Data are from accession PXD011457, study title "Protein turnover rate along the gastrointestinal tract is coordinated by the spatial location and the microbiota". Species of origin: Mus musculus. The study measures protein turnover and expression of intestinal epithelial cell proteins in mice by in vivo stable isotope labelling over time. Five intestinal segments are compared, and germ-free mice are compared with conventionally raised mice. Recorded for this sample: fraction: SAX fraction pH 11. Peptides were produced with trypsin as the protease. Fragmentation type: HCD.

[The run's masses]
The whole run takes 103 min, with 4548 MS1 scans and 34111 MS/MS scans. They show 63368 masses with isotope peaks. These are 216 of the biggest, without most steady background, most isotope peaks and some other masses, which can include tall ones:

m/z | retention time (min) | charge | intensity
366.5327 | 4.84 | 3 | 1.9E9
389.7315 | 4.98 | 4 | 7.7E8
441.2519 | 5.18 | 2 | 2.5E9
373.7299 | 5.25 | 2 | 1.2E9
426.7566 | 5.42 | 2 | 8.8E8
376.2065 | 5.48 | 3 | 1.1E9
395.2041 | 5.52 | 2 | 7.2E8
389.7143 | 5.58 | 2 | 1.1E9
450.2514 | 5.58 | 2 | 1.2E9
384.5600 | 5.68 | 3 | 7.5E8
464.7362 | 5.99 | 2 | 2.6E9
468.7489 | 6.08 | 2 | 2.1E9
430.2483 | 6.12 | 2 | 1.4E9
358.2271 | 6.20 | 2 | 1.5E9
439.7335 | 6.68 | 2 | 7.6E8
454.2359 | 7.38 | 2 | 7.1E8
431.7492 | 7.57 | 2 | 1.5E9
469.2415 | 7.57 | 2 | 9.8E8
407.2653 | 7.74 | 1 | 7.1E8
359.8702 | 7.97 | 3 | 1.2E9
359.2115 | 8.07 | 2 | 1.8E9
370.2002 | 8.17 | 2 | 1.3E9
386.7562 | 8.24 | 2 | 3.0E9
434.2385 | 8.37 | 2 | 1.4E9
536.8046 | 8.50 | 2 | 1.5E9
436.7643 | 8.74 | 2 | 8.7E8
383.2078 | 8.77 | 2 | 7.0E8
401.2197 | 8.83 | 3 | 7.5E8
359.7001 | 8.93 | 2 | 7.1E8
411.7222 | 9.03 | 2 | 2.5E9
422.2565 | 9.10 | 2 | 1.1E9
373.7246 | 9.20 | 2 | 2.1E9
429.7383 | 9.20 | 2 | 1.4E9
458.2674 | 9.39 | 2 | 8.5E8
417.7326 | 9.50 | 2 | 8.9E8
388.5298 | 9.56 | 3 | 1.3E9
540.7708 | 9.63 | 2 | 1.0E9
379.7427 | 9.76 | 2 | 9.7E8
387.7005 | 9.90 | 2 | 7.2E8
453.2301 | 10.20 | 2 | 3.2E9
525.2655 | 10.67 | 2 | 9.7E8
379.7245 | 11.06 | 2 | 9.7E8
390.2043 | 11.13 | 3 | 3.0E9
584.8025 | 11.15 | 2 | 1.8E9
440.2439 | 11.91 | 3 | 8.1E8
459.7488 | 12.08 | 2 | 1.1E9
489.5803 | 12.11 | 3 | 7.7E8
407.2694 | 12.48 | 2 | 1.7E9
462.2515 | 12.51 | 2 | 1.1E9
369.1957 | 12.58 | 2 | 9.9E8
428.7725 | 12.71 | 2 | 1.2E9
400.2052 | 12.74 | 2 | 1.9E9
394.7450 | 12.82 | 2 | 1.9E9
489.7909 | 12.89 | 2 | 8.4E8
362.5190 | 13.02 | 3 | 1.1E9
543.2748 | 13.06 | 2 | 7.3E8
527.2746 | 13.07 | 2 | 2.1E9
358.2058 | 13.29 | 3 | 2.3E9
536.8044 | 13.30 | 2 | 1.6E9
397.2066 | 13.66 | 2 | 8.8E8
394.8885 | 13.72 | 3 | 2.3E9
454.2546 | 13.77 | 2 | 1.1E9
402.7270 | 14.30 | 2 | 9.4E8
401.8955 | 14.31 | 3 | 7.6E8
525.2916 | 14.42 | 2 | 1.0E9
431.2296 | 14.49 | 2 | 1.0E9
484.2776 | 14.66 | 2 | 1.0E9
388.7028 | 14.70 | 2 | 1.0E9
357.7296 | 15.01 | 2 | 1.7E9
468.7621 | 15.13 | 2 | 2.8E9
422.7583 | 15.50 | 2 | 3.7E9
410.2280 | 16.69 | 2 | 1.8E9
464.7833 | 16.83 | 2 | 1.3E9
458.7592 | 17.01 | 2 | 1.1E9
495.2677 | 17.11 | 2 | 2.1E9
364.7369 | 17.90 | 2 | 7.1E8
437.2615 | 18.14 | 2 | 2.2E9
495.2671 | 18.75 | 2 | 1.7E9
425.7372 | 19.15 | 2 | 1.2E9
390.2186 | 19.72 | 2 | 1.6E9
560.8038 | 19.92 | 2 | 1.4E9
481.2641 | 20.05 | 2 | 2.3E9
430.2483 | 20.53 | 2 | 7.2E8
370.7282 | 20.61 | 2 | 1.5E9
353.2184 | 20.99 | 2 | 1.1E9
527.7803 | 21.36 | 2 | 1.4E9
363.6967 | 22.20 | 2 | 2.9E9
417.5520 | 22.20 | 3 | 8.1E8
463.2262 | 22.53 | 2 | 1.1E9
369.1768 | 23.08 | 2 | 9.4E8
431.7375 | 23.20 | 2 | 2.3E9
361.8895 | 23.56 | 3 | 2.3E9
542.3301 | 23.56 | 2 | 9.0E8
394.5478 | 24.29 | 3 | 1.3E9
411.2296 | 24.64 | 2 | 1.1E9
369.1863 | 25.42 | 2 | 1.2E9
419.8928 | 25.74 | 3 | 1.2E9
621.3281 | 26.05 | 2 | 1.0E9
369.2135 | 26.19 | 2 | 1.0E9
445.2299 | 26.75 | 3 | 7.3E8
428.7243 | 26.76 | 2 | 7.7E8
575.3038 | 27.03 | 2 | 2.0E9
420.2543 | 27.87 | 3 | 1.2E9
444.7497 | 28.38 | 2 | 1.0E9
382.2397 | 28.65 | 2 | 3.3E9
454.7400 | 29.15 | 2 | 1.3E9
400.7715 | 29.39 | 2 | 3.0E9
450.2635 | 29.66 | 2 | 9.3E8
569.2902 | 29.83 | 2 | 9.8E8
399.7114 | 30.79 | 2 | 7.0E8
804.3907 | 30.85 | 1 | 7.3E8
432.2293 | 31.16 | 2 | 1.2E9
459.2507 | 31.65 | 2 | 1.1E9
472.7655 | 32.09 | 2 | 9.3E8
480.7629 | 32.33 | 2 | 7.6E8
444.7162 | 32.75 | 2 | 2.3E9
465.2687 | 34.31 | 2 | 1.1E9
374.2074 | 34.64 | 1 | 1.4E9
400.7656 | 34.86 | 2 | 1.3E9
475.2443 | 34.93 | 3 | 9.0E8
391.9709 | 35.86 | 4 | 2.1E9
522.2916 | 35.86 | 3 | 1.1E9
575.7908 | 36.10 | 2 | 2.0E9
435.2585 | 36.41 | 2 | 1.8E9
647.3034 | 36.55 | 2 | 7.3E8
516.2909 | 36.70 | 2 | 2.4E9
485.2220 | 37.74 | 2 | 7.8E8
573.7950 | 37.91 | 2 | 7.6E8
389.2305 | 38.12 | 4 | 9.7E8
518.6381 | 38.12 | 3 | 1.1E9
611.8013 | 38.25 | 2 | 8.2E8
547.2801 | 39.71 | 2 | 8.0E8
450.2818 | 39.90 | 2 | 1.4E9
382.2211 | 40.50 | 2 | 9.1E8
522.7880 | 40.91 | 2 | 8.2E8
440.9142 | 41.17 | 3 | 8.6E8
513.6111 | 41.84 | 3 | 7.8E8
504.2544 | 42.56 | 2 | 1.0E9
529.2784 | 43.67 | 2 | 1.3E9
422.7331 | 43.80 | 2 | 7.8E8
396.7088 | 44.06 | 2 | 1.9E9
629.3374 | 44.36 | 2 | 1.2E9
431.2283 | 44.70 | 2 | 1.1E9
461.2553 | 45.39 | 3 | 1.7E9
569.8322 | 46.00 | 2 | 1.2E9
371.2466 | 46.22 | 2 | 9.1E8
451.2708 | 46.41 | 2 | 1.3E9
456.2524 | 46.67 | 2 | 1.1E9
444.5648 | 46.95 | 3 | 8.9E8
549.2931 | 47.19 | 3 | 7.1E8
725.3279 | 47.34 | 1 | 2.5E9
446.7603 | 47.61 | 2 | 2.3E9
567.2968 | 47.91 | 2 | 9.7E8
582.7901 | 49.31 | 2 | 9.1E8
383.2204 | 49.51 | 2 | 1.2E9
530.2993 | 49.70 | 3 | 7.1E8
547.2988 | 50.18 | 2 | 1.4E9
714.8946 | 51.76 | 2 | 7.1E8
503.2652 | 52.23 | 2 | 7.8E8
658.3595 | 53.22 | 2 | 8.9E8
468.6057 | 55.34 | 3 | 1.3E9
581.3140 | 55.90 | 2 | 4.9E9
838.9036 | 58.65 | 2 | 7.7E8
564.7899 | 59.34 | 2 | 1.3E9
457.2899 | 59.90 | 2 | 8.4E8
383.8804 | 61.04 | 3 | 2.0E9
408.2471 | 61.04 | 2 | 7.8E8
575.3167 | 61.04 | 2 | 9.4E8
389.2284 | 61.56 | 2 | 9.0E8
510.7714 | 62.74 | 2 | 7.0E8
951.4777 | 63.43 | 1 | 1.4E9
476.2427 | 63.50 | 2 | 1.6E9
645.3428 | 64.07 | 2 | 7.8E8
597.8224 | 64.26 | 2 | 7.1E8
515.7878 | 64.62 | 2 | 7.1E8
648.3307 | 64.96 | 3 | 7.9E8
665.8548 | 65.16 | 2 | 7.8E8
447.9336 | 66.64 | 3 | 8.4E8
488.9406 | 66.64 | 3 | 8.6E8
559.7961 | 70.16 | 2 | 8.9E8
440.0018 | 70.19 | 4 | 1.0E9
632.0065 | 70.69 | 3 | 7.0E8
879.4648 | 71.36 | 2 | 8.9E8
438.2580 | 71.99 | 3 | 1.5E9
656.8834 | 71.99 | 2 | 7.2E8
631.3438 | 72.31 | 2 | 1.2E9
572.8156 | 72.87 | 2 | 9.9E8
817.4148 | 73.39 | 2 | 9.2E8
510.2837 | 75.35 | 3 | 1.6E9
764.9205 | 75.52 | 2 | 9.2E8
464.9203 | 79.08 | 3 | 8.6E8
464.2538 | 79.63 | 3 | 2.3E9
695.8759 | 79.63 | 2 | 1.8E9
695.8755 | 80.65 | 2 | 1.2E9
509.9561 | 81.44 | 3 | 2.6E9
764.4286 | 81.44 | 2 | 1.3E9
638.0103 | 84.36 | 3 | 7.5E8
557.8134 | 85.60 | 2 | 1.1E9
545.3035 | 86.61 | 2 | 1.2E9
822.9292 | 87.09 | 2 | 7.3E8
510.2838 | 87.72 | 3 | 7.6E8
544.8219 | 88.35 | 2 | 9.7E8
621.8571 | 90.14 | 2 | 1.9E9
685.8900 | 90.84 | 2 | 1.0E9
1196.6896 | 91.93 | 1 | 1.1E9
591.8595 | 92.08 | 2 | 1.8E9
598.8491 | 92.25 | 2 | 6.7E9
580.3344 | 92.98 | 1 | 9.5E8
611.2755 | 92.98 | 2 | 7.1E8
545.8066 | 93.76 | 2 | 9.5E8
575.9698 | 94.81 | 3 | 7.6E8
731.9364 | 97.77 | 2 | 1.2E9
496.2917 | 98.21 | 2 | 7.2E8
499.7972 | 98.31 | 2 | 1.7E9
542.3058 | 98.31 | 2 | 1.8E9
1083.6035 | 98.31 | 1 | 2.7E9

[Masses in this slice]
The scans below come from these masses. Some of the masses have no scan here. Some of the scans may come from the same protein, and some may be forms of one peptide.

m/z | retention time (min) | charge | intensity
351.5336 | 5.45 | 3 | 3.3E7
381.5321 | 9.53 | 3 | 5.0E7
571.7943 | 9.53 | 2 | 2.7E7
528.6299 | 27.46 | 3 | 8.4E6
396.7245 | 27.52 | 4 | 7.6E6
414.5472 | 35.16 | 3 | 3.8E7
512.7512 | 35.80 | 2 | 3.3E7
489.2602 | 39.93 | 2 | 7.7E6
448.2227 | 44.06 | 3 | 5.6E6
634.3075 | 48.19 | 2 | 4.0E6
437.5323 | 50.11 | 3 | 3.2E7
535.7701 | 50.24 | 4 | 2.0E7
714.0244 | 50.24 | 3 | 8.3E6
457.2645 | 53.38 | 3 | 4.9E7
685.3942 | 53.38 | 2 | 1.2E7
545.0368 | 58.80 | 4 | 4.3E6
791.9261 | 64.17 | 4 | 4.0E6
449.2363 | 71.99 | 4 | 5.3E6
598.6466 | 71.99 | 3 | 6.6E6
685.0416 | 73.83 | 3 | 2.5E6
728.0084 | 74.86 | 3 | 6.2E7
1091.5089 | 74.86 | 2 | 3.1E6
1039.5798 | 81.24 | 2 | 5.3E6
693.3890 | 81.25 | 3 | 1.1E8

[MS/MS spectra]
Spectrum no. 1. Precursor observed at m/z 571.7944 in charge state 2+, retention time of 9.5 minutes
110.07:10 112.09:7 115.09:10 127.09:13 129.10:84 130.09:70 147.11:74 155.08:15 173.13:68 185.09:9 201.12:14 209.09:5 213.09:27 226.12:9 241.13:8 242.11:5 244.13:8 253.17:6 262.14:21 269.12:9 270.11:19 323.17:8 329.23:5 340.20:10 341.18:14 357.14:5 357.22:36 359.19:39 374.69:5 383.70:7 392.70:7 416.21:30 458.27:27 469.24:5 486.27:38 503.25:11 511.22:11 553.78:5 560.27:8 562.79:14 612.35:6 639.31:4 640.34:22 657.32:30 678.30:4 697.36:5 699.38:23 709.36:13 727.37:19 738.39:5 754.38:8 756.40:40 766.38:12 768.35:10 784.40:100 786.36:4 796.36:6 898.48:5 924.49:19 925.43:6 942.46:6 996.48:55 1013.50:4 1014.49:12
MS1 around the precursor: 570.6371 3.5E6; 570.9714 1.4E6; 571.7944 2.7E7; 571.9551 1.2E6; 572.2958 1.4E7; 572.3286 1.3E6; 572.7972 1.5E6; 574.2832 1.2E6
Match: SLREPGSGPDK, 0.99
Source protein: Hephaestin (Heph, Q9Z0Z4)
Identified fragments: 784.40 is b8; 129.10 is y1-18; 147.11 is y1; 130.09 is y1-17; 173.13 is a2; 996.48 is b10; 756.40 is a8; 359.19 is y3; 486.27 is b4; 357.22 is b3; 416.21 is y4; 657.32 is y7; 458.27 is a4; 213.09 is int(PD); 699.38 is a7; 640.34 is b6; 262.14 is y2; 727.37 is b7; 270.11 is int(GPD); 155.08 is int(PG); 341.18 is y3-18; 562.79 is parent-18^2; 201.12 is b2; 709.36 is b7-18; 127.09 is int(PG-28); 766.38 is b8-18; 511.22 is int(PGSGPD); 503.25 is y5; 768.35 is y8-18; 340.20 is b3-17; 185.09 is int(PD-28); 244.13 is y2-18; 560.27 is y6; 392.70 is b8^2; 383.70 is b8-18^2; 112.09 is R-17 immonium; 942.46 is y9; 612.35 is a6; 242.11 is int(PGS); 329.23 is a3; 469.24 is b4-17; 357.14 is int(SGPD); 786.36 is y8; 639.31 is y7-18

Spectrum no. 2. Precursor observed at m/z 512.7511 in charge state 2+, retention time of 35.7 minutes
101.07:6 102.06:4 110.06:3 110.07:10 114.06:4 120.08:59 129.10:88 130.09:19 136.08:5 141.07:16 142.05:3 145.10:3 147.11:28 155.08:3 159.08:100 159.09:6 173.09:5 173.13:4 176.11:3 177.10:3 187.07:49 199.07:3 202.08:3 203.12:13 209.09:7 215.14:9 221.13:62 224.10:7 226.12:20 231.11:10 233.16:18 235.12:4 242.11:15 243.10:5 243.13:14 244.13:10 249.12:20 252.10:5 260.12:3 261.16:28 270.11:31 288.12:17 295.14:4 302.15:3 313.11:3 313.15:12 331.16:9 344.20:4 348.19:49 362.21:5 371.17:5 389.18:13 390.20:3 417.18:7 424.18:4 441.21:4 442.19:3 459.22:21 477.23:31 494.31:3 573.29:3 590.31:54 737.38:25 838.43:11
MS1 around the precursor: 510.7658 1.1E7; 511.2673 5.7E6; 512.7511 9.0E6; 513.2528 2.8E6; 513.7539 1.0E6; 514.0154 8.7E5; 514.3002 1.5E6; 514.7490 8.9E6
Match: DATFLESNK, 0.99
Source protein: Hephaestin (Heph, Q9Z0Z4)
Identified fragments: 159.08 is a2; 129.10 is y1-18; 221.13 is int(TF-28); 120.08 is F immonium; 590.31 is y5; 348.19 is y3; 187.07 is b2; 477.23 is y4; 270.11 is b3-18; 261.16 is y2; 147.11 is y1; 737.38 is y6; 459.22 is y4-18; 249.12 is int(TF); 130.09 is y1-17; 288.12 is b3; 243.13 is int(LE); 838.43 is y7; 244.13 is y2-17; 231.11 is int(TF-18); 331.16 is y3-17; 215.14 is int(LE-28); 417.18 is b4-18; 362.21 is int(TFL); 173.09 is int(AT); 344.20 is int(TFL-18); 102.06 is E immonium; 260.12 is a3; 202.08 is int(SN); 573.29 is y5-17; 155.08 is int(AT-18); 145.10 is int(AT-28); 390.20 is int(FLE)

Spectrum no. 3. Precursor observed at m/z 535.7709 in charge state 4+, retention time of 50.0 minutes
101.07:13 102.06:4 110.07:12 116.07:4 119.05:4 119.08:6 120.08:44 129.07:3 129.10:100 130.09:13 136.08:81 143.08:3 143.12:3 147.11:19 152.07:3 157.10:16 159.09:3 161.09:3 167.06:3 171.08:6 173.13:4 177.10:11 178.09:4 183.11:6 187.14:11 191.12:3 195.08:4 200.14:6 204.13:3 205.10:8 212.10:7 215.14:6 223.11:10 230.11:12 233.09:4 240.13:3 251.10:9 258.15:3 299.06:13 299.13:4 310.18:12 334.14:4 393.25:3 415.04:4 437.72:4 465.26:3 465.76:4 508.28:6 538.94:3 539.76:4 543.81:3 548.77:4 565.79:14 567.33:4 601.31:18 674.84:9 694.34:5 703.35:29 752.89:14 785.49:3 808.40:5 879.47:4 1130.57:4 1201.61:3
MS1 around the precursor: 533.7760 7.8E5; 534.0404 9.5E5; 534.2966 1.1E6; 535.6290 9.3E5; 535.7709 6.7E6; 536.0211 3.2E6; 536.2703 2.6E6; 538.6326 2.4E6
Match: GVYSTQVGFAGGHTRNPTYK, 0.99
Source protein: Mitochondrial peptide methionine sulfoxide reductase (Msra, Q9D6Y7)
Identified fragments: 129.10 is a2; 136.08 is Y immonium; 120.08 is F immonium; 703.35 is y13^2; 147.11 is y1; 601.31 is y11^2; 157.10 is b2; 752.89 is y14^2; 565.79 is y10^2; 130.09 is y1-17; 101.07 is Q immonium; 310.18 is y2; 230.11 is int(TQ); 110.07 is H immonium; 177.10 is int(GF-28); 223.11 is int(YS-28); 251.10 is int(YS); 674.84 is y12^2; 205.10 is int(GF); 212.10 is int(NP); 508.28 is y4; 808.40 is y15-17^2; 879.47 is y7; 1130.57 is y10; 233.09 is int(YS-18); 129.07 is int(AG); 1201.61 is y11

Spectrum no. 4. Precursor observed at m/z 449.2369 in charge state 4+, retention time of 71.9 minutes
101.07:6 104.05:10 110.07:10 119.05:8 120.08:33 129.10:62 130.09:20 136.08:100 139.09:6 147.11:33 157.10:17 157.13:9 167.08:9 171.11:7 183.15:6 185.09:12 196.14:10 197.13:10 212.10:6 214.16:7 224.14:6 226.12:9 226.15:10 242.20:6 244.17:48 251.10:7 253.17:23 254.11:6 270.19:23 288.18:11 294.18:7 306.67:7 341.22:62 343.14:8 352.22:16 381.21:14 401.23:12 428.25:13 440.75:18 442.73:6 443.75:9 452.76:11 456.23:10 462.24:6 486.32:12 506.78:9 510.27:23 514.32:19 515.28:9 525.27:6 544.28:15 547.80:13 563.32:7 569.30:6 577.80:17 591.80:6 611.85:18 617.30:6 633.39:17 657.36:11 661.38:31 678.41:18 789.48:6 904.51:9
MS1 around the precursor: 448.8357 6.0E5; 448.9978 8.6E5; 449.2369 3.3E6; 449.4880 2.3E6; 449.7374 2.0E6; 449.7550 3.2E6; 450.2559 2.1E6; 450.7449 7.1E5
Match: LRMLFKDDYPSSPPK, 0.99
Source protein: SUMO-conjugating enzyme UBC9 (Ube2i, P63280)
Identified fragments: 136.08 is Y immonium; 129.10 is y1-18; 341.22 is y3; 244.17 is y2; 120.08 is F immonium; 147.11 is y1; 661.38 is b5; 270.19 is b2; 253.17 is b2-17; 510.27 is b8^2; 130.09 is y1-17; 514.32 is b4; 633.39 is a5; 157.10 is int(PS-28); 428.25 is y4; 185.09 is int(PS); 486.32 is a4; 401.23 is b3; 452.76 is b7^2; 104.05 is M immonium; 456.23 is b11^3; 226.15 is y2-18; 515.28 is y5; 443.75 is b7-18^2; 167.08 is int(PS-18); 904.51 is b7; 306.67 is y6^2; 171.11 is y3^2; 591.80 is b9^2; 789.48 is b6; 242.20 is a2

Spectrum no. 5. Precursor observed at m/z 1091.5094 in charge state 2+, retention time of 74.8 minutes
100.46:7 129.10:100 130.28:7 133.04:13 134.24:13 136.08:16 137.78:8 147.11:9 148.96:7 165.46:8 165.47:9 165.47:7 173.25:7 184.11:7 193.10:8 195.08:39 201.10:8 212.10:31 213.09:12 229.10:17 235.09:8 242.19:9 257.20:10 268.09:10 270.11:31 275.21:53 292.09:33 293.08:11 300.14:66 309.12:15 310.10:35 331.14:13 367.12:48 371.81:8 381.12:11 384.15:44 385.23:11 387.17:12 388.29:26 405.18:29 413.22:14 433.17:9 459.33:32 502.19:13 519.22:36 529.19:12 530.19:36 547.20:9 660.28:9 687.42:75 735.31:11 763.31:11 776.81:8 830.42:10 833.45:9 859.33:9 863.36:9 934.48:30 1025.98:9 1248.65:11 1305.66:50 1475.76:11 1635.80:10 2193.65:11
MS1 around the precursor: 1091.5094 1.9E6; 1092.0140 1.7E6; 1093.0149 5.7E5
Match: NPDGYC[Carbamidomethyl]GLGGTGVSC[Carbamidomethyl]PMAIKK, 0.99
Source protein: Mitochondrial peptide methionine sulfoxide reductase (Msra, Q9D6Y7)
Identified fragments: 129.10 is y1-18; 687.42 is y6; 300.14 is int(PMA); 275.21 is y2; 1305.66 is y13; 367.12 is b4-17; 384.15 is b4; 195.08 is b2-17; 530.19 is b5-17; 310.10 is b3-17; 459.33 is y4; 212.10 is b2; 270.11 is int(PDG); 934.48 is y8; 388.29 is y3; 229.10 is int(PM); 136.08 is Y immonium; 309.12 is b3-18; 413.22 is int(PMAI); 133.04 is C(cam) immonium; 331.14 is int(C[Carbamidomethyl]GL); 213.09 is int(PD); 1475.76 is y15; 381.12 is int(GYC[Carbamidomethyl]); 1248.65 is y12; 257.20 is y2-18; 1635.80 is y16; 433.17 is int(PDGY); 147.11 is y1; 1025.98 is y20-17^2; 859.33 is b8-18; 242.19 is int(IK); 201.10 is int(PM-28); 184.11 is a2

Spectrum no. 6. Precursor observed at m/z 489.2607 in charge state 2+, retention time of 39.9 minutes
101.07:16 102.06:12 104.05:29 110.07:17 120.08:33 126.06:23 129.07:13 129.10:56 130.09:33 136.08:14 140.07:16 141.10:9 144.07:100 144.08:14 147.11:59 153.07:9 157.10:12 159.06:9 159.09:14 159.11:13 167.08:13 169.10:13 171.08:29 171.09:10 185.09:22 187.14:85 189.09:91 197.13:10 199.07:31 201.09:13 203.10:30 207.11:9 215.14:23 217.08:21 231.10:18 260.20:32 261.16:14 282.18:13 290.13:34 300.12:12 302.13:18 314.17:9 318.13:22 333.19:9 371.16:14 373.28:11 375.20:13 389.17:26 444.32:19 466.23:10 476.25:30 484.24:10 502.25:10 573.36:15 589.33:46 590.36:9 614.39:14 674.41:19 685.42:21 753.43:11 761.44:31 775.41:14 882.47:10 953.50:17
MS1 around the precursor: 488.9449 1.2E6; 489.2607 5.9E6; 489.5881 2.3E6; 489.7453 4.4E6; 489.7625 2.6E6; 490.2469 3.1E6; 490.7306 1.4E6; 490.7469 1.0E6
Match: DTSTEALLK, 0.99
Source protein: Transcriptional repressor p66 alpha (Gatad2a, Q8CHY6)
Identified fragments: 189.09 is a2; 147.11 is y1; 129.10 is y1-18; 290.13 is int(TST); 130.09 is y1-17; 260.20 is y2; 761.44 is y7; 199.07 is b2-18; 389.17 is int(STEA); 318.13 is int(STE); 217.08 is b2; 444.32 is y4; 674.41 is y6; 302.13 is int(TEA); 573.36 is y5; 300.12 is int(STE-18); 102.06 is E immonium; 373.28 is y3; 314.17 is int(EAL)
Looks chimeric with: TEPSVAEYTVRSK (3+, m/z 489.59): 231.10 is b2; 590.36 is y5; 753.43 is y6; 882.47 is y7; 953.50 is y8

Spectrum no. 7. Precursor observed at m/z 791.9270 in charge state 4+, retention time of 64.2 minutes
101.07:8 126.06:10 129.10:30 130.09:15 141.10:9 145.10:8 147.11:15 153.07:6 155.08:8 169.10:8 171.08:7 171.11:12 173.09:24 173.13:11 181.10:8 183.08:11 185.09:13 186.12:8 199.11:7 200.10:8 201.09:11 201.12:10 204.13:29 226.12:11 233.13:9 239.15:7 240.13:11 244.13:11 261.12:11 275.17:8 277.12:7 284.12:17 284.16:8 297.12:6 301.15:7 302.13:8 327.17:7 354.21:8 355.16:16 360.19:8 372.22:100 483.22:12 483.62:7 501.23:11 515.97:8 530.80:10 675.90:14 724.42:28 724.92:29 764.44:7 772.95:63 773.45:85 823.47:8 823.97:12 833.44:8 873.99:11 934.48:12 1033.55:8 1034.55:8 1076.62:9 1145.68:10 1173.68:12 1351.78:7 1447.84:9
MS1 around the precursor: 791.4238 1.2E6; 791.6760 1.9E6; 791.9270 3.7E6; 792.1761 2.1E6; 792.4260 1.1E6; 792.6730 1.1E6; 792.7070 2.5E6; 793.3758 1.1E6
Match: EATAQKPTASSGSTVTTPPPLVRGTQNIPAGK isolated at M+2, 0.90
Source protein: Transcriptional repressor p66 alpha (Gatad2a, Q8CHY6)
Identified fragments: 372.22 is y4; 773.45 is y15^2+i; 772.95 is y15^2; 129.10 is y1-18; 204.13 is y2; 724.92 is y14^2+i; 724.42 is y14^2; 173.09 is a2; 284.12 is b3-18; 355.16 is b4-18; 147.11 is y1; 130.09 is y1-17; 675.90 is y13^2; 823.97 is y16^2+i; 171.11 is int(PT-28); 483.22 is b5-18; 201.09 is b2; 501.23 is b5; 226.12 is int(PAG); 173.13 is int(TV-28); 244.13 is int(ATA); 873.99 is y17^2; 183.08 is b2-18; 201.12 is int(TV); 1447.84 is y14; 141.10 is int(PA-28); 200.10 is int(AQ); 169.10 is int(PA); 101.07 is Q immonium; 181.10 is int(PT-18); 302.13 is b3; 275.17 is y3; 186.12 is y2-18; 354.21 is y4-18; 823.47 is y16^2; 199.11 is int(PT); 301.15 is int(TAQ); 764.44 is y15-17^2

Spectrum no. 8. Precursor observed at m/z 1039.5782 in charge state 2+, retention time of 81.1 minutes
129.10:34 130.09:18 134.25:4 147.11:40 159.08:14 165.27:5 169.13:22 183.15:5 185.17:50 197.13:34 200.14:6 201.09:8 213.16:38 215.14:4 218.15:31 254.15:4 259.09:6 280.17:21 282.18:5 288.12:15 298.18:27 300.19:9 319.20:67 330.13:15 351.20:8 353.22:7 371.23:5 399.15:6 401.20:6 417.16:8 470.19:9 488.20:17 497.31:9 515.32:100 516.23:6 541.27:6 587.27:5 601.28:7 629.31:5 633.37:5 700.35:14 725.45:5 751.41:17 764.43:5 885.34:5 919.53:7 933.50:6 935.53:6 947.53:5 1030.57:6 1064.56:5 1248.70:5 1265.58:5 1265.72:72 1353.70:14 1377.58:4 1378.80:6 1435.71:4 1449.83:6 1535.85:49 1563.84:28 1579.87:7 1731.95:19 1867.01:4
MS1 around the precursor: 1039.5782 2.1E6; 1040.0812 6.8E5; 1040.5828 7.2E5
Match: VISAEEALPGRTEPIPVTAK, 0.99
Source protein: Mitochondrial peptide methionine sulfoxide reductase (Msra, Q9D6Y7)
Identified fragments: 515.32 is y5; 1265.72 is y12; 319.20 is y3; 185.17 is a2; 1535.85 is a15; 147.11 is y1; 213.16 is b2; 129.10 is y1-18; 197.13 is int(PV); 218.15 is y2; 1563.84 is b15; 298.18 is int(PVT); 169.13 is int(PV-28); 280.17 is int(PVT-18); 130.09 is y1-17; 288.12 is int(SAE); 330.13 is int(AEE); 1353.70 is b13; 700.35 is b7; 159.08 is int(SA); 300.19 is b3; 497.31 is y5-18; 417.16 is int(SAEE); 201.09 is int(AE); 353.22 is b4-18; 401.20 is int(ISAE); 541.27 is int(PGRTE); 933.50 is y18^2; 1449.83 is y14; 1030.57 is parent-18^2; 1378.80 is y13; 200.14 is y2-18; 259.09 is int(EE); 633.37 is y12^2; 371.23 is b4; 1248.70 is y12-17; 282.18 is b3-18; 629.31 is b6

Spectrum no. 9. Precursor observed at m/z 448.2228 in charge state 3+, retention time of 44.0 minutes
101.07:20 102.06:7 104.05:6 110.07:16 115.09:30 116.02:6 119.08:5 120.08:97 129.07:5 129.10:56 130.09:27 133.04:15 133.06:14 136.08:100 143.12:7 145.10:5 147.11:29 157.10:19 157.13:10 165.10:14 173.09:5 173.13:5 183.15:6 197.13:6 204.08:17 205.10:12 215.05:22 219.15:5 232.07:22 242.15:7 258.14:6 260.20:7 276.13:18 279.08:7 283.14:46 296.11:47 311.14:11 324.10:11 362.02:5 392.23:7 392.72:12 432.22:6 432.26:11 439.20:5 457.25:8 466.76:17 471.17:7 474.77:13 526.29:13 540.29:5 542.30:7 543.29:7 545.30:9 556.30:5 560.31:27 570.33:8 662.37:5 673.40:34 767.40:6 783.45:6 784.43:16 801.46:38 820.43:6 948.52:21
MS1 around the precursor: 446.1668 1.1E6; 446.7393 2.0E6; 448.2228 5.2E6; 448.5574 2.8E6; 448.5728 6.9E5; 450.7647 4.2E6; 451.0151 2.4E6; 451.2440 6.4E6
Match: AC[Carbamidomethyl]YFQIQREK, 0.99
Source protein: Alsin (Als2, Q920R0)
Identified fragments: 136.08 is Y immonium; 120.08 is F immonium; 129.10 is y1-18; 296.11 is int(C[Carbamidomethyl]Y-28); 283.14 is int(YF-28); 801.46 is y6; 673.40 is y5; 147.11 is y1; 560.31 is y4; 130.09 is y1-17; 232.07 is b2; 948.52 is y7; 101.07 is Q immonium; 276.13 is int(FQ); 204.08 is a2; 784.43 is y6-17; 133.04 is C(cam) immonium; 474.77 is y7^2; 392.72 is y6-17^2; 311.14 is int(YF); 324.10 is int(C[Carbamidomethyl]Y); 432.26 is y3; 392.23 is y6-18^2; 242.15 is int(QI); 543.29 is y4-17; 542.30 is y4-18; 471.17 is int(C[Carbamidomethyl]YF); 102.06 is E immonium; 258.14 is y2-18; 783.45 is y6-18; 556.30 is y8^2; 439.20 is int(YFQ)

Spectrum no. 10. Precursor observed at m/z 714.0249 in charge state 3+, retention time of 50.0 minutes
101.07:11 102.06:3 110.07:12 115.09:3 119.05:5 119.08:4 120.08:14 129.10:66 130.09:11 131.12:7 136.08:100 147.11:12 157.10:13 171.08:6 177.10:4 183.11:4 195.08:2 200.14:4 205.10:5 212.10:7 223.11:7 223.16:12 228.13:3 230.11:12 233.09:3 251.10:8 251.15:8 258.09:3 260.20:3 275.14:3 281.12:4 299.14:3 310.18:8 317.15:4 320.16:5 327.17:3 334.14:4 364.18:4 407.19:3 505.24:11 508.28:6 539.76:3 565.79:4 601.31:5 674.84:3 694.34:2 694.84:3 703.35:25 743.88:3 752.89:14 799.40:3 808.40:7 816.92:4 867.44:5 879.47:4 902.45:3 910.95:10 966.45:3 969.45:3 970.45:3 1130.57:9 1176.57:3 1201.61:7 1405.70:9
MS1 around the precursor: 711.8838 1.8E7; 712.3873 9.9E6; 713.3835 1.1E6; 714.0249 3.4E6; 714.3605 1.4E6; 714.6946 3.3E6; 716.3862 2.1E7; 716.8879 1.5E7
The same neutral mass as scan 3, in a different charge state and at about the same time. Recurring here: scan 3's y7, y10, y10^2, y11, y11^2, y12^2, y13^2 and y14^2.
Match: GVYSTQVGFAGGHTRNPTYK, 0.99
Source protein: Mitochondrial peptide methionine sulfoxide reductase (Msra, Q9D6Y7)
Identified fragments: 136.08 is Y immonium; 129.10 is a2; 703.35 is y13^2; 120.08 is F immonium; 752.89 is y14^2; 157.10 is b2; 230.11 is int(TQ); 147.11 is y1; 110.07 is H immonium; 130.09 is y1-17; 101.07 is Q immonium; 910.95 is y17^2; 1405.70 is y13; 1130.57 is y10; 251.10 is int(YS); 310.18 is y2; 223.11 is int(YS-28); 1201.61 is y11; 212.10 is int(NP); 808.40 is y15-17^2; 508.28 is y4; 867.44 is y16^2; 205.10 is int(GF); 601.31 is y11^2; 320.16 is b3; 200.14 is int(QV-28); 816.92 is y15^2; 177.10 is int(GF-28); 879.47 is y7; 565.79 is y10^2; 317.15 is int(STQ); 299.14 is int(STQ-18); 743.88 is y14-18^2; 233.09 is int(YS-18); 902.45 is y17-17^2; 674.84 is y12^2; 694.84 is y13-17^2; 228.13 is int(QV); 407.19 is b4; 694.34 is y13-18^2

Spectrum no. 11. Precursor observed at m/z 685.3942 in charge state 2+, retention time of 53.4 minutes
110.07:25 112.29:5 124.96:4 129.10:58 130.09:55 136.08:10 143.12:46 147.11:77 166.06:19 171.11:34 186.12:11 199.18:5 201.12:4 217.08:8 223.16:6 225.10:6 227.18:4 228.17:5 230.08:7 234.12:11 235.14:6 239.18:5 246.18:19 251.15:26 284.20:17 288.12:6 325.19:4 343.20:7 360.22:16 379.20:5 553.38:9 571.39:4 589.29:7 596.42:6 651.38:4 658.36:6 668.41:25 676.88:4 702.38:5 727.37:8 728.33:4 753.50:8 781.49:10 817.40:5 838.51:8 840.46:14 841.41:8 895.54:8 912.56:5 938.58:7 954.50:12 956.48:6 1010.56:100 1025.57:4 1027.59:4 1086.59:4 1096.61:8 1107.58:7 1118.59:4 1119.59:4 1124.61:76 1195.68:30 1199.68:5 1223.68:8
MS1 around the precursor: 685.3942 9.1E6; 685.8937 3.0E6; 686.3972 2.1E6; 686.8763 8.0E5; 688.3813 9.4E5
Match: AVILRDIGGDNVK, 0.99
Source protein: Hephaestin (Heph, Q9Z0Z4)
Identified fragments: 1010.56 is b10; 147.11 is y1; 1124.61 is b11; 129.10 is y1-18; 130.09 is y1-17; 143.12 is a2; 171.11 is b2; 1195.68 is a12; 668.41 is b6; 246.18 is y2; 284.20 is b3; 360.22 is y3; 781.49 is b7; 553.38 is b5; 895.54 is b9; 1223.68 is b12; 1096.61 is a11; 753.50 is a7; 838.51 is b8; 230.08 is int(DN); 589.29 is y6; 1107.58 is b11-17; 343.20 is y3-17; 956.48 is y9-17; 199.18 is int(IL-28); 1199.68 is y11; 817.40 is y8; 228.17 is y2-18; 702.38 is y7; 1086.59 is y10; 676.88 is parent-17^2; 651.38 is b6-17; 227.18 is int(IL)

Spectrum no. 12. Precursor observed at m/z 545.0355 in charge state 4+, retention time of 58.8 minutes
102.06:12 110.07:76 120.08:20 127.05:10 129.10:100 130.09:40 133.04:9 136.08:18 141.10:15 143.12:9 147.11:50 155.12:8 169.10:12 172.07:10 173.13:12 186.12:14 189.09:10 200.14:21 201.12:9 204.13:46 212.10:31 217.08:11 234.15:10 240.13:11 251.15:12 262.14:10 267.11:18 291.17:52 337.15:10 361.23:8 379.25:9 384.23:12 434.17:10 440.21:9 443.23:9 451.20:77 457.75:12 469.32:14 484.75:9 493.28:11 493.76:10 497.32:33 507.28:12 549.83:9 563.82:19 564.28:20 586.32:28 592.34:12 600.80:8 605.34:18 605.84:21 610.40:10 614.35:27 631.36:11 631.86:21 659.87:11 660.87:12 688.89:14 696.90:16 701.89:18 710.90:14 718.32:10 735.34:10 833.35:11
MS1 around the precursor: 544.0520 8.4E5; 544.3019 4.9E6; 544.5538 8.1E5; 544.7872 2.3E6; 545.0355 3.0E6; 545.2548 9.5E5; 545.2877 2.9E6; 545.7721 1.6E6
Match: KLHEYSRVITVDGNIC[Carbamidomethyl]SGK isolated at M+1, 0.99
Source protein: NADH dehydrogenase [ubiquinone] 1 alpha subcomplex subunit 10, mitochondrial (Ndufa10, Q99LC3)
Identified fragments: 129.10 is y1-18; 451.20 is y4; 110.07 is H immonium; 291.17 is y3; 147.11 is y1; 204.13 is y2; 130.09 is y1-17; 614.35 is b10^2; 605.84 is b10-18^2+i; 564.28 is y5; 563.82 is b9^2; 267.11 is int(HE); 605.34 is b10-18^2; 136.08 is Y immonium; 186.12 is y2-18; 102.06 is E immonium; 457.75 is b7^2; 173.13 is int(TV-28); 507.28 is b8^2; 251.15 is int(LH); 833.35 is y8-17; 718.32 is y7-17; 172.07 is int(GN); 735.34 is y7; 434.17 is y4-17; 201.12 is int(TV); 133.04 is C(cam) immonium; 379.25 is b3; 361.23 is b3-18

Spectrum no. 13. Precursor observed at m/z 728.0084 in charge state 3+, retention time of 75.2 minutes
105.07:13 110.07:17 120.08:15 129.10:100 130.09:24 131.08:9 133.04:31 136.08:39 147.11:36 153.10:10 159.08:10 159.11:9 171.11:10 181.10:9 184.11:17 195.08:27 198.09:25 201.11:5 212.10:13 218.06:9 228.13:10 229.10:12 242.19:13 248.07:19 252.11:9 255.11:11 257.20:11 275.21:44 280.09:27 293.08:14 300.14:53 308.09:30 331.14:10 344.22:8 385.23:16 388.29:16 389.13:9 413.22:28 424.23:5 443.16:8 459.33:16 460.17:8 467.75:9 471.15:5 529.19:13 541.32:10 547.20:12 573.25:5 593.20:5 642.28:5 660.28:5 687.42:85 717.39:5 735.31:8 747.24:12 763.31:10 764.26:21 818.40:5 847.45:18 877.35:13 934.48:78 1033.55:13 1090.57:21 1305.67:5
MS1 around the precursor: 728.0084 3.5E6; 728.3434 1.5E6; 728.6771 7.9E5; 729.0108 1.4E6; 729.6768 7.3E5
Same neutral mass as scan 5, in a different charge state and at about the same time. Shared peaks include that scan's b2, y1, y2, y3, y4, y6, y8 and y13.
Match: NPDGYC[Carbamidomethyl]GLGGTGVSC[Carbamidomethyl]PMAIKK, 0.99
Source protein: Mitochondrial peptide methionine sulfoxide reductase (Msra, Q9D6Y7)
Identified fragments: 129.10 is y1-18; 687.42 is y6; 934.48 is y8; 300.14 is int(PMA); 275.21 is y2; 136.08 is Y immonium; 147.11 is y1; 133.04 is C(cam) immonium; 413.22 is int(PMAI); 195.08 is b2-17; 130.09 is y1-17; 764.26 is b7; 1090.57 is y10; 248.07 is int(SC[Carbamidomethyl]); 847.45 is y7; 184.11 is a2; 388.29 is y3; 459.33 is y4; 877.35 is b8; 212.10 is b2; 1033.55 is y9; 242.19 is int(IK); 229.10 is int(PM); 747.24 is b7-17; 257.20 is y2-18; 331.14 is int(C[Carbamidomethyl]GL); 159.08 is int(GT); 541.32 is int(PMAIK); 228.13 is int(GLG); 171.11 is int(GL); 218.06 is int(C[Carbamidomethyl]G); 467.75 is y8^2; 389.13 is int(C[Carbamidomethyl]PM); 131.08 is int(GT-28); 344.22 is y6^2; 460.17 is int(C[Carbamidomethyl]PMA); 1305.67 is y13; 593.20 is int(PDGYC[Carbamidomethyl]); 818.40 is y16^2; 201.11 is int(PM-28); 424.23 is y7^2

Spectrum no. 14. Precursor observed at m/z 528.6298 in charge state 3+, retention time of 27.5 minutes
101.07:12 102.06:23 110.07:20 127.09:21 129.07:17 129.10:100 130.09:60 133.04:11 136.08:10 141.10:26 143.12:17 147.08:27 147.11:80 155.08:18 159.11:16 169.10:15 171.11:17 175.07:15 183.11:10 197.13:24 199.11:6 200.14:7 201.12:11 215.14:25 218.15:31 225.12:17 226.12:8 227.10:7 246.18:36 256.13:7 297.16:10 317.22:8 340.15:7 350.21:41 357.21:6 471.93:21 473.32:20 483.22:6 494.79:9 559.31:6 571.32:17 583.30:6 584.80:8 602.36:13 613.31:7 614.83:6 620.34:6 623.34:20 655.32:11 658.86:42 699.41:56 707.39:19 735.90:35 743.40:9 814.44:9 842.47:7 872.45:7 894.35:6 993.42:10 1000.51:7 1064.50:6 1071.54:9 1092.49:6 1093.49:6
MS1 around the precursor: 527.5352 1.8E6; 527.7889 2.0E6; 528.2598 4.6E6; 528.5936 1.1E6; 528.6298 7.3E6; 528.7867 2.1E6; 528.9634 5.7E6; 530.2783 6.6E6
Match: LGPAQEVRKTEEVK, 0.99
Source protein: MKIAA1783 protein (Myo15b, Q69ZA4)
Identified fragments: 129.10 is y1-18; 147.11 is y1; 130.09 is y1-17; 658.86 is y11^2; 246.18 is y2; 735.90 is y13^2; 102.06 is E immonium; 471.93 is y12^3; 623.34 is y10^2; 707.39 is y12^2; 171.11 is b2; 143.12 is a2; 101.07 is Q immonium; 297.16 is int(PAQ); 494.79 is y8^2; 226.12 is int(GPA); 614.83 is y10-17^2; 357.21 is y3-18; 559.31 is y9^2

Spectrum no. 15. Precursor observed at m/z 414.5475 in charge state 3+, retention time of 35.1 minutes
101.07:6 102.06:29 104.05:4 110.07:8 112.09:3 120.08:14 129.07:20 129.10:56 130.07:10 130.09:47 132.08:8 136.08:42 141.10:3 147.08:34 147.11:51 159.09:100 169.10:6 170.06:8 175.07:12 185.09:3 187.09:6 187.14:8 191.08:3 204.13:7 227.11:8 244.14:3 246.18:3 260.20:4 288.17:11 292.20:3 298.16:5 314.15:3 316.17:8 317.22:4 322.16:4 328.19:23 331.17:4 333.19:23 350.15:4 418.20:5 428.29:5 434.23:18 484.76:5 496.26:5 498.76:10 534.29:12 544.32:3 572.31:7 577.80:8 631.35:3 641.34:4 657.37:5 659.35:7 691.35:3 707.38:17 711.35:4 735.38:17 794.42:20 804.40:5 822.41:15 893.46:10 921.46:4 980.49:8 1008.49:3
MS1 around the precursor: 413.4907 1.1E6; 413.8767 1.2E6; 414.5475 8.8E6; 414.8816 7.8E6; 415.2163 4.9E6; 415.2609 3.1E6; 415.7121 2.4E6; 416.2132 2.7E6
Match: SSSRIGGTYWK, 0.99
Source protein: Hephaestin (Heph, Q9Z0Z4)
Identified fragments: 159.09 is W immonium; 129.10 is y1-18; 147.11 is y1; 130.09 is y1-17; 136.08 is Y immonium; 147.08 is a2; 333.19 is y2; 175.07 is b2; 534.29 is y9^2; 577.80 is y10^2; 316.17 is y2-17; 418.20 is b4; 496.26 is y3; 711.35 is y6; 350.15 is int(YW); 331.17 is int(SSR); 322.16 is int(YW-28); 244.14 is int(SR); 112.09 is R-17 immonium

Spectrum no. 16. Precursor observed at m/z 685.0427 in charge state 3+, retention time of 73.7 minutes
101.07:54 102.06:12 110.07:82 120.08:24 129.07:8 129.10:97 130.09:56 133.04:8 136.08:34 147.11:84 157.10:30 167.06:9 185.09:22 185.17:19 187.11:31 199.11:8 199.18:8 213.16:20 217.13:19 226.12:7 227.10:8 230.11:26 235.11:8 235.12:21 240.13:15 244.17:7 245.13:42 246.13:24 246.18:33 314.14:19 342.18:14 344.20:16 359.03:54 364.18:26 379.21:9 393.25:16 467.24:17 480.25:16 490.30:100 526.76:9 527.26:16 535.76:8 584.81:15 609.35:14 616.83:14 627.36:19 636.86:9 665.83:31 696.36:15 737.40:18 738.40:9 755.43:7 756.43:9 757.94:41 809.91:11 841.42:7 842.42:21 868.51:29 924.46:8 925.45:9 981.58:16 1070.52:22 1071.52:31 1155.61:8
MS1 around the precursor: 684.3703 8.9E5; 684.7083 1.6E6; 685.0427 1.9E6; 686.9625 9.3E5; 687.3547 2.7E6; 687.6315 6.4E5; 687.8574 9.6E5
Match: SPEQRATATQLLQHPFVK isolated at M+2, 0.99
Source protein: Serine/threonine-protein kinase 4 (Stk4, Q9JI11)
Identified fragments: 490.30 is y4; 129.10 is y1-18; 147.11 is y1; 110.07 is H immonium; 130.09 is y1-17; 101.07 is Q immonium; 245.13 is int(PF); 246.18 is y2; 1071.52 is b10+i; 157.10 is a2; 868.51 is y7; 230.11 is int(TQ); 120.08 is F immonium; 1070.52 is b10; 185.09 is b2; 235.12 is int(HP); 842.42 is b8+i; 314.14 is b3; 627.36 is y5; 217.13 is int(PF-28); 344.20 is int(PFV); 393.25 is y3; 981.58 is y8; 527.26 is b10-18^2+i; 102.06 is E immonium; 379.21 is int(LQH); 925.45 is b9-18+i; 526.76 is b10-18^2; 738.40 is y6-17; 227.10 is int(PE); 535.76 is b10^2; 199.11 is int(PE-28); 924.46 is b9-18; 841.42 is b8

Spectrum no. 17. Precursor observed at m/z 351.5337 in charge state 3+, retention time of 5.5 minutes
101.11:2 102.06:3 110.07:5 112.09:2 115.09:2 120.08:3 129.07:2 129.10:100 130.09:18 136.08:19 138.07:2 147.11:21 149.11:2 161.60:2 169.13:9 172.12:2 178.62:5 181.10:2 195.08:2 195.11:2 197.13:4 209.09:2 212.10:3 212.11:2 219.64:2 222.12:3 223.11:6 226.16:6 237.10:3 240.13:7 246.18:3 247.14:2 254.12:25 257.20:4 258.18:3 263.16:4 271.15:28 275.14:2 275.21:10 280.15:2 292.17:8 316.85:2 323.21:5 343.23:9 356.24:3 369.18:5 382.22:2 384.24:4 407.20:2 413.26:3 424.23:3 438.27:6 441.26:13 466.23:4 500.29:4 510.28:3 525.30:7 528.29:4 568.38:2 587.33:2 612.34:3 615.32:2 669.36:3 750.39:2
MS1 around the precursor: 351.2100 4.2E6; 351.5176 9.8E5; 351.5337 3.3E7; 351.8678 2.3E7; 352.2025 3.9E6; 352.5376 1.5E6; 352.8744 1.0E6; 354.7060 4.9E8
Match: NRIGSSYKK, 0.99
Source protein: Hephaestin (Heph, Q9Z0Z4)
Identified fragments: 129.10 is y1-18; 271.15 is b2; 254.12 is b2-17; 147.11 is y1; 136.08 is Y immonium; 130.09 is y1-17; 441.26 is b4; 275.21 is y2; 292.17 is int(YK); 525.30 is y4; 438.27 is y3; 384.24 is b3; 528.29 is b5; 257.20 is y2-18; 466.23 is int(SSYK); 263.16 is y4^2; 500.29 is a5; 424.23 is b4-17; 510.28 is b5-18; 356.24 is a3; 612.34 is y5; 413.26 is a4; 669.36 is y6; 258.18 is y2-17; 615.32 is b6; 112.09 is R-17 immonium; 587.33 is a6; 101.11 is K immonium; 219.64 is y3^2

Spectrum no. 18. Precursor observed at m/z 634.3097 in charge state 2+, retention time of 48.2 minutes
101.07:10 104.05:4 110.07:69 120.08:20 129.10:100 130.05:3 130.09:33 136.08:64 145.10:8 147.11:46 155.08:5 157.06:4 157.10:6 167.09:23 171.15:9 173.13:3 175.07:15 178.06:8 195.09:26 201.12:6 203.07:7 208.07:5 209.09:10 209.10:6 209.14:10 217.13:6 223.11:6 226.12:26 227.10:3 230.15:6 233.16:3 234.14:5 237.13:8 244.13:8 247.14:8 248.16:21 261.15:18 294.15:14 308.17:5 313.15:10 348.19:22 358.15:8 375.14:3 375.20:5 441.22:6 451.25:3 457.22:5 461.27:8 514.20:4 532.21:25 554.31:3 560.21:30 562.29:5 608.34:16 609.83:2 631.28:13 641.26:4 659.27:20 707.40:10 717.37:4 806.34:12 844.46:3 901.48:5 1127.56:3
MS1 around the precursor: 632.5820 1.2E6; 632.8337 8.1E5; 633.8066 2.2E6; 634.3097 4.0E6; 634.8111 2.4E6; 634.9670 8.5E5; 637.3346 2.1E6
Match: DSYGHVFLSNK isolated at M+1, 0.99
Source protein: Hephaestin (Heph, Q9Z0Z4)
Identified fragments: 129.10 is y1-18; 110.07 is H immonium; 136.08 is Y immonium; 147.11 is y1; 130.09 is y1-17; 560.21 is b5; 195.09 is int(GH); 532.21 is a5; 167.09 is int(GH-28); 348.19 is y3; 659.27 is b6; 120.08 is F immonium; 261.15 is y2; 608.34 is y5; 175.07 is a2; 294.15 is int(GHV); 631.28 is a6; 806.34 is b7; 209.14 is int(HV-28); 707.40 is y6; 358.15 is int(YGH); 237.13 is int(HV); 461.27 is y4; 247.14 is int(VF); 244.13 is y2-17; 203.07 is b2; 441.22 is int(GHVF); 201.12 is int(LS); 457.22 is int(YGHV); 901.48 is y8; 641.26 is b6-18; 173.13 is int(LS-28); 844.46 is y7; 451.25 is y8^2

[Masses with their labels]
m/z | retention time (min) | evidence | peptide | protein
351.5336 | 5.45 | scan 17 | NRIGSSYKK | Heph
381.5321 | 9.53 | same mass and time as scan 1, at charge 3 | SLREPGSGPDK | Heph
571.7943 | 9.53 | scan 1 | SLREPGSGPDK | Heph
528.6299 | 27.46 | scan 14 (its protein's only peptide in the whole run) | LGPAQEVRKTEEVK | Myo15b (rests on one peptide)
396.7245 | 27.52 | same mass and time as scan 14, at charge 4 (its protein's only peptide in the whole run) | LGPAQEVRKTEEVK | Myo15b (rests on one peptide)
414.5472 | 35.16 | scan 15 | SSSRIGGTYWK | Heph
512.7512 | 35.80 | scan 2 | DATFLESNK | Heph
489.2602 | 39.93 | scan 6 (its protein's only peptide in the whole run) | DTSTEALLK | Gatad2a (rests on one peptide)
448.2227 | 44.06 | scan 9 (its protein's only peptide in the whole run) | AC[Carbamidomethyl]YFQIQREK | Als2 (rests on one peptide)
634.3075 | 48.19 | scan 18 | DSYGHVFLSNK isolated at M+1 | Heph
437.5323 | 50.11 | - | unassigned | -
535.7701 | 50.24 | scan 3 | GVYSTQVGFAGGHTRNPTYK | Msra
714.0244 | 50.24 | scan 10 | GVYSTQVGFAGGHTRNPTYK | Msra
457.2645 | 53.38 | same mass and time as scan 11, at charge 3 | AVILRDIGGDNVK | Heph
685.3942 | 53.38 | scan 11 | AVILRDIGGDNVK | Heph
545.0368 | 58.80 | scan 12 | KLHEYSRVITVDGNIC[Carbamidomethyl]SGK isolated at M+1 | Ndufa10
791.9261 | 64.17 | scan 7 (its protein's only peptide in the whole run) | EATAQKPTASSGSTVTTPPPLVRGTQNIPAGK isolated at M+2 | Gatad2a (rests on one peptide)
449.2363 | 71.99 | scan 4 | LRMLFKDDYPSSPPK | Ube2i
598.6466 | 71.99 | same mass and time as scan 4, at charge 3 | LRMLFKDDYPSSPPK | Ube2i
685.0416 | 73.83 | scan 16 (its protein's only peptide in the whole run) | SPEQRATATQLLQHPFVK isolated at M+2 | Stk4 (rests on one peptide)
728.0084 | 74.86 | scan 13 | NPDGYC[Carbamidomethyl]GLGGTGVSC[Carbamidomethyl]PMAIKK | Msra
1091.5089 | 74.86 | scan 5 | NPDGYC[Carbamidomethyl]GLGGTGVSC[Carbamidomethyl]PMAIKK | Msra
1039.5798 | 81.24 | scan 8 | VISAEEALPGRTEPIPVTAK | Msra
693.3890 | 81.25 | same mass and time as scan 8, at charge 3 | VISAEEALPGRTEPIPVTAK | Msra

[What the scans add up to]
- Scans 1, 2, 11, 15, 17 and 18: 6 peptides of Hephaestin (Heph, Q9Z0Z4). These scans cover residues 67-75, 405-415, 420-430, 762-772, 954-962 and 1081-1093 of its 1157 residues.
- Scans 3, 5, 8, 10 and 13: 3 peptides of Mitochondrial peptide methionine sulfoxide reductase (Msra, Q9D6Y7). These scans cover residues 28-47, 85-104 and 213-233 of its 233 residues.
- Scans 6 and 7: 2 peptides of Transcriptional repressor p66 alpha (Gatad2a, Q8CHY6). These scans cover residues 123-131 and 169-200 of its 629 residues.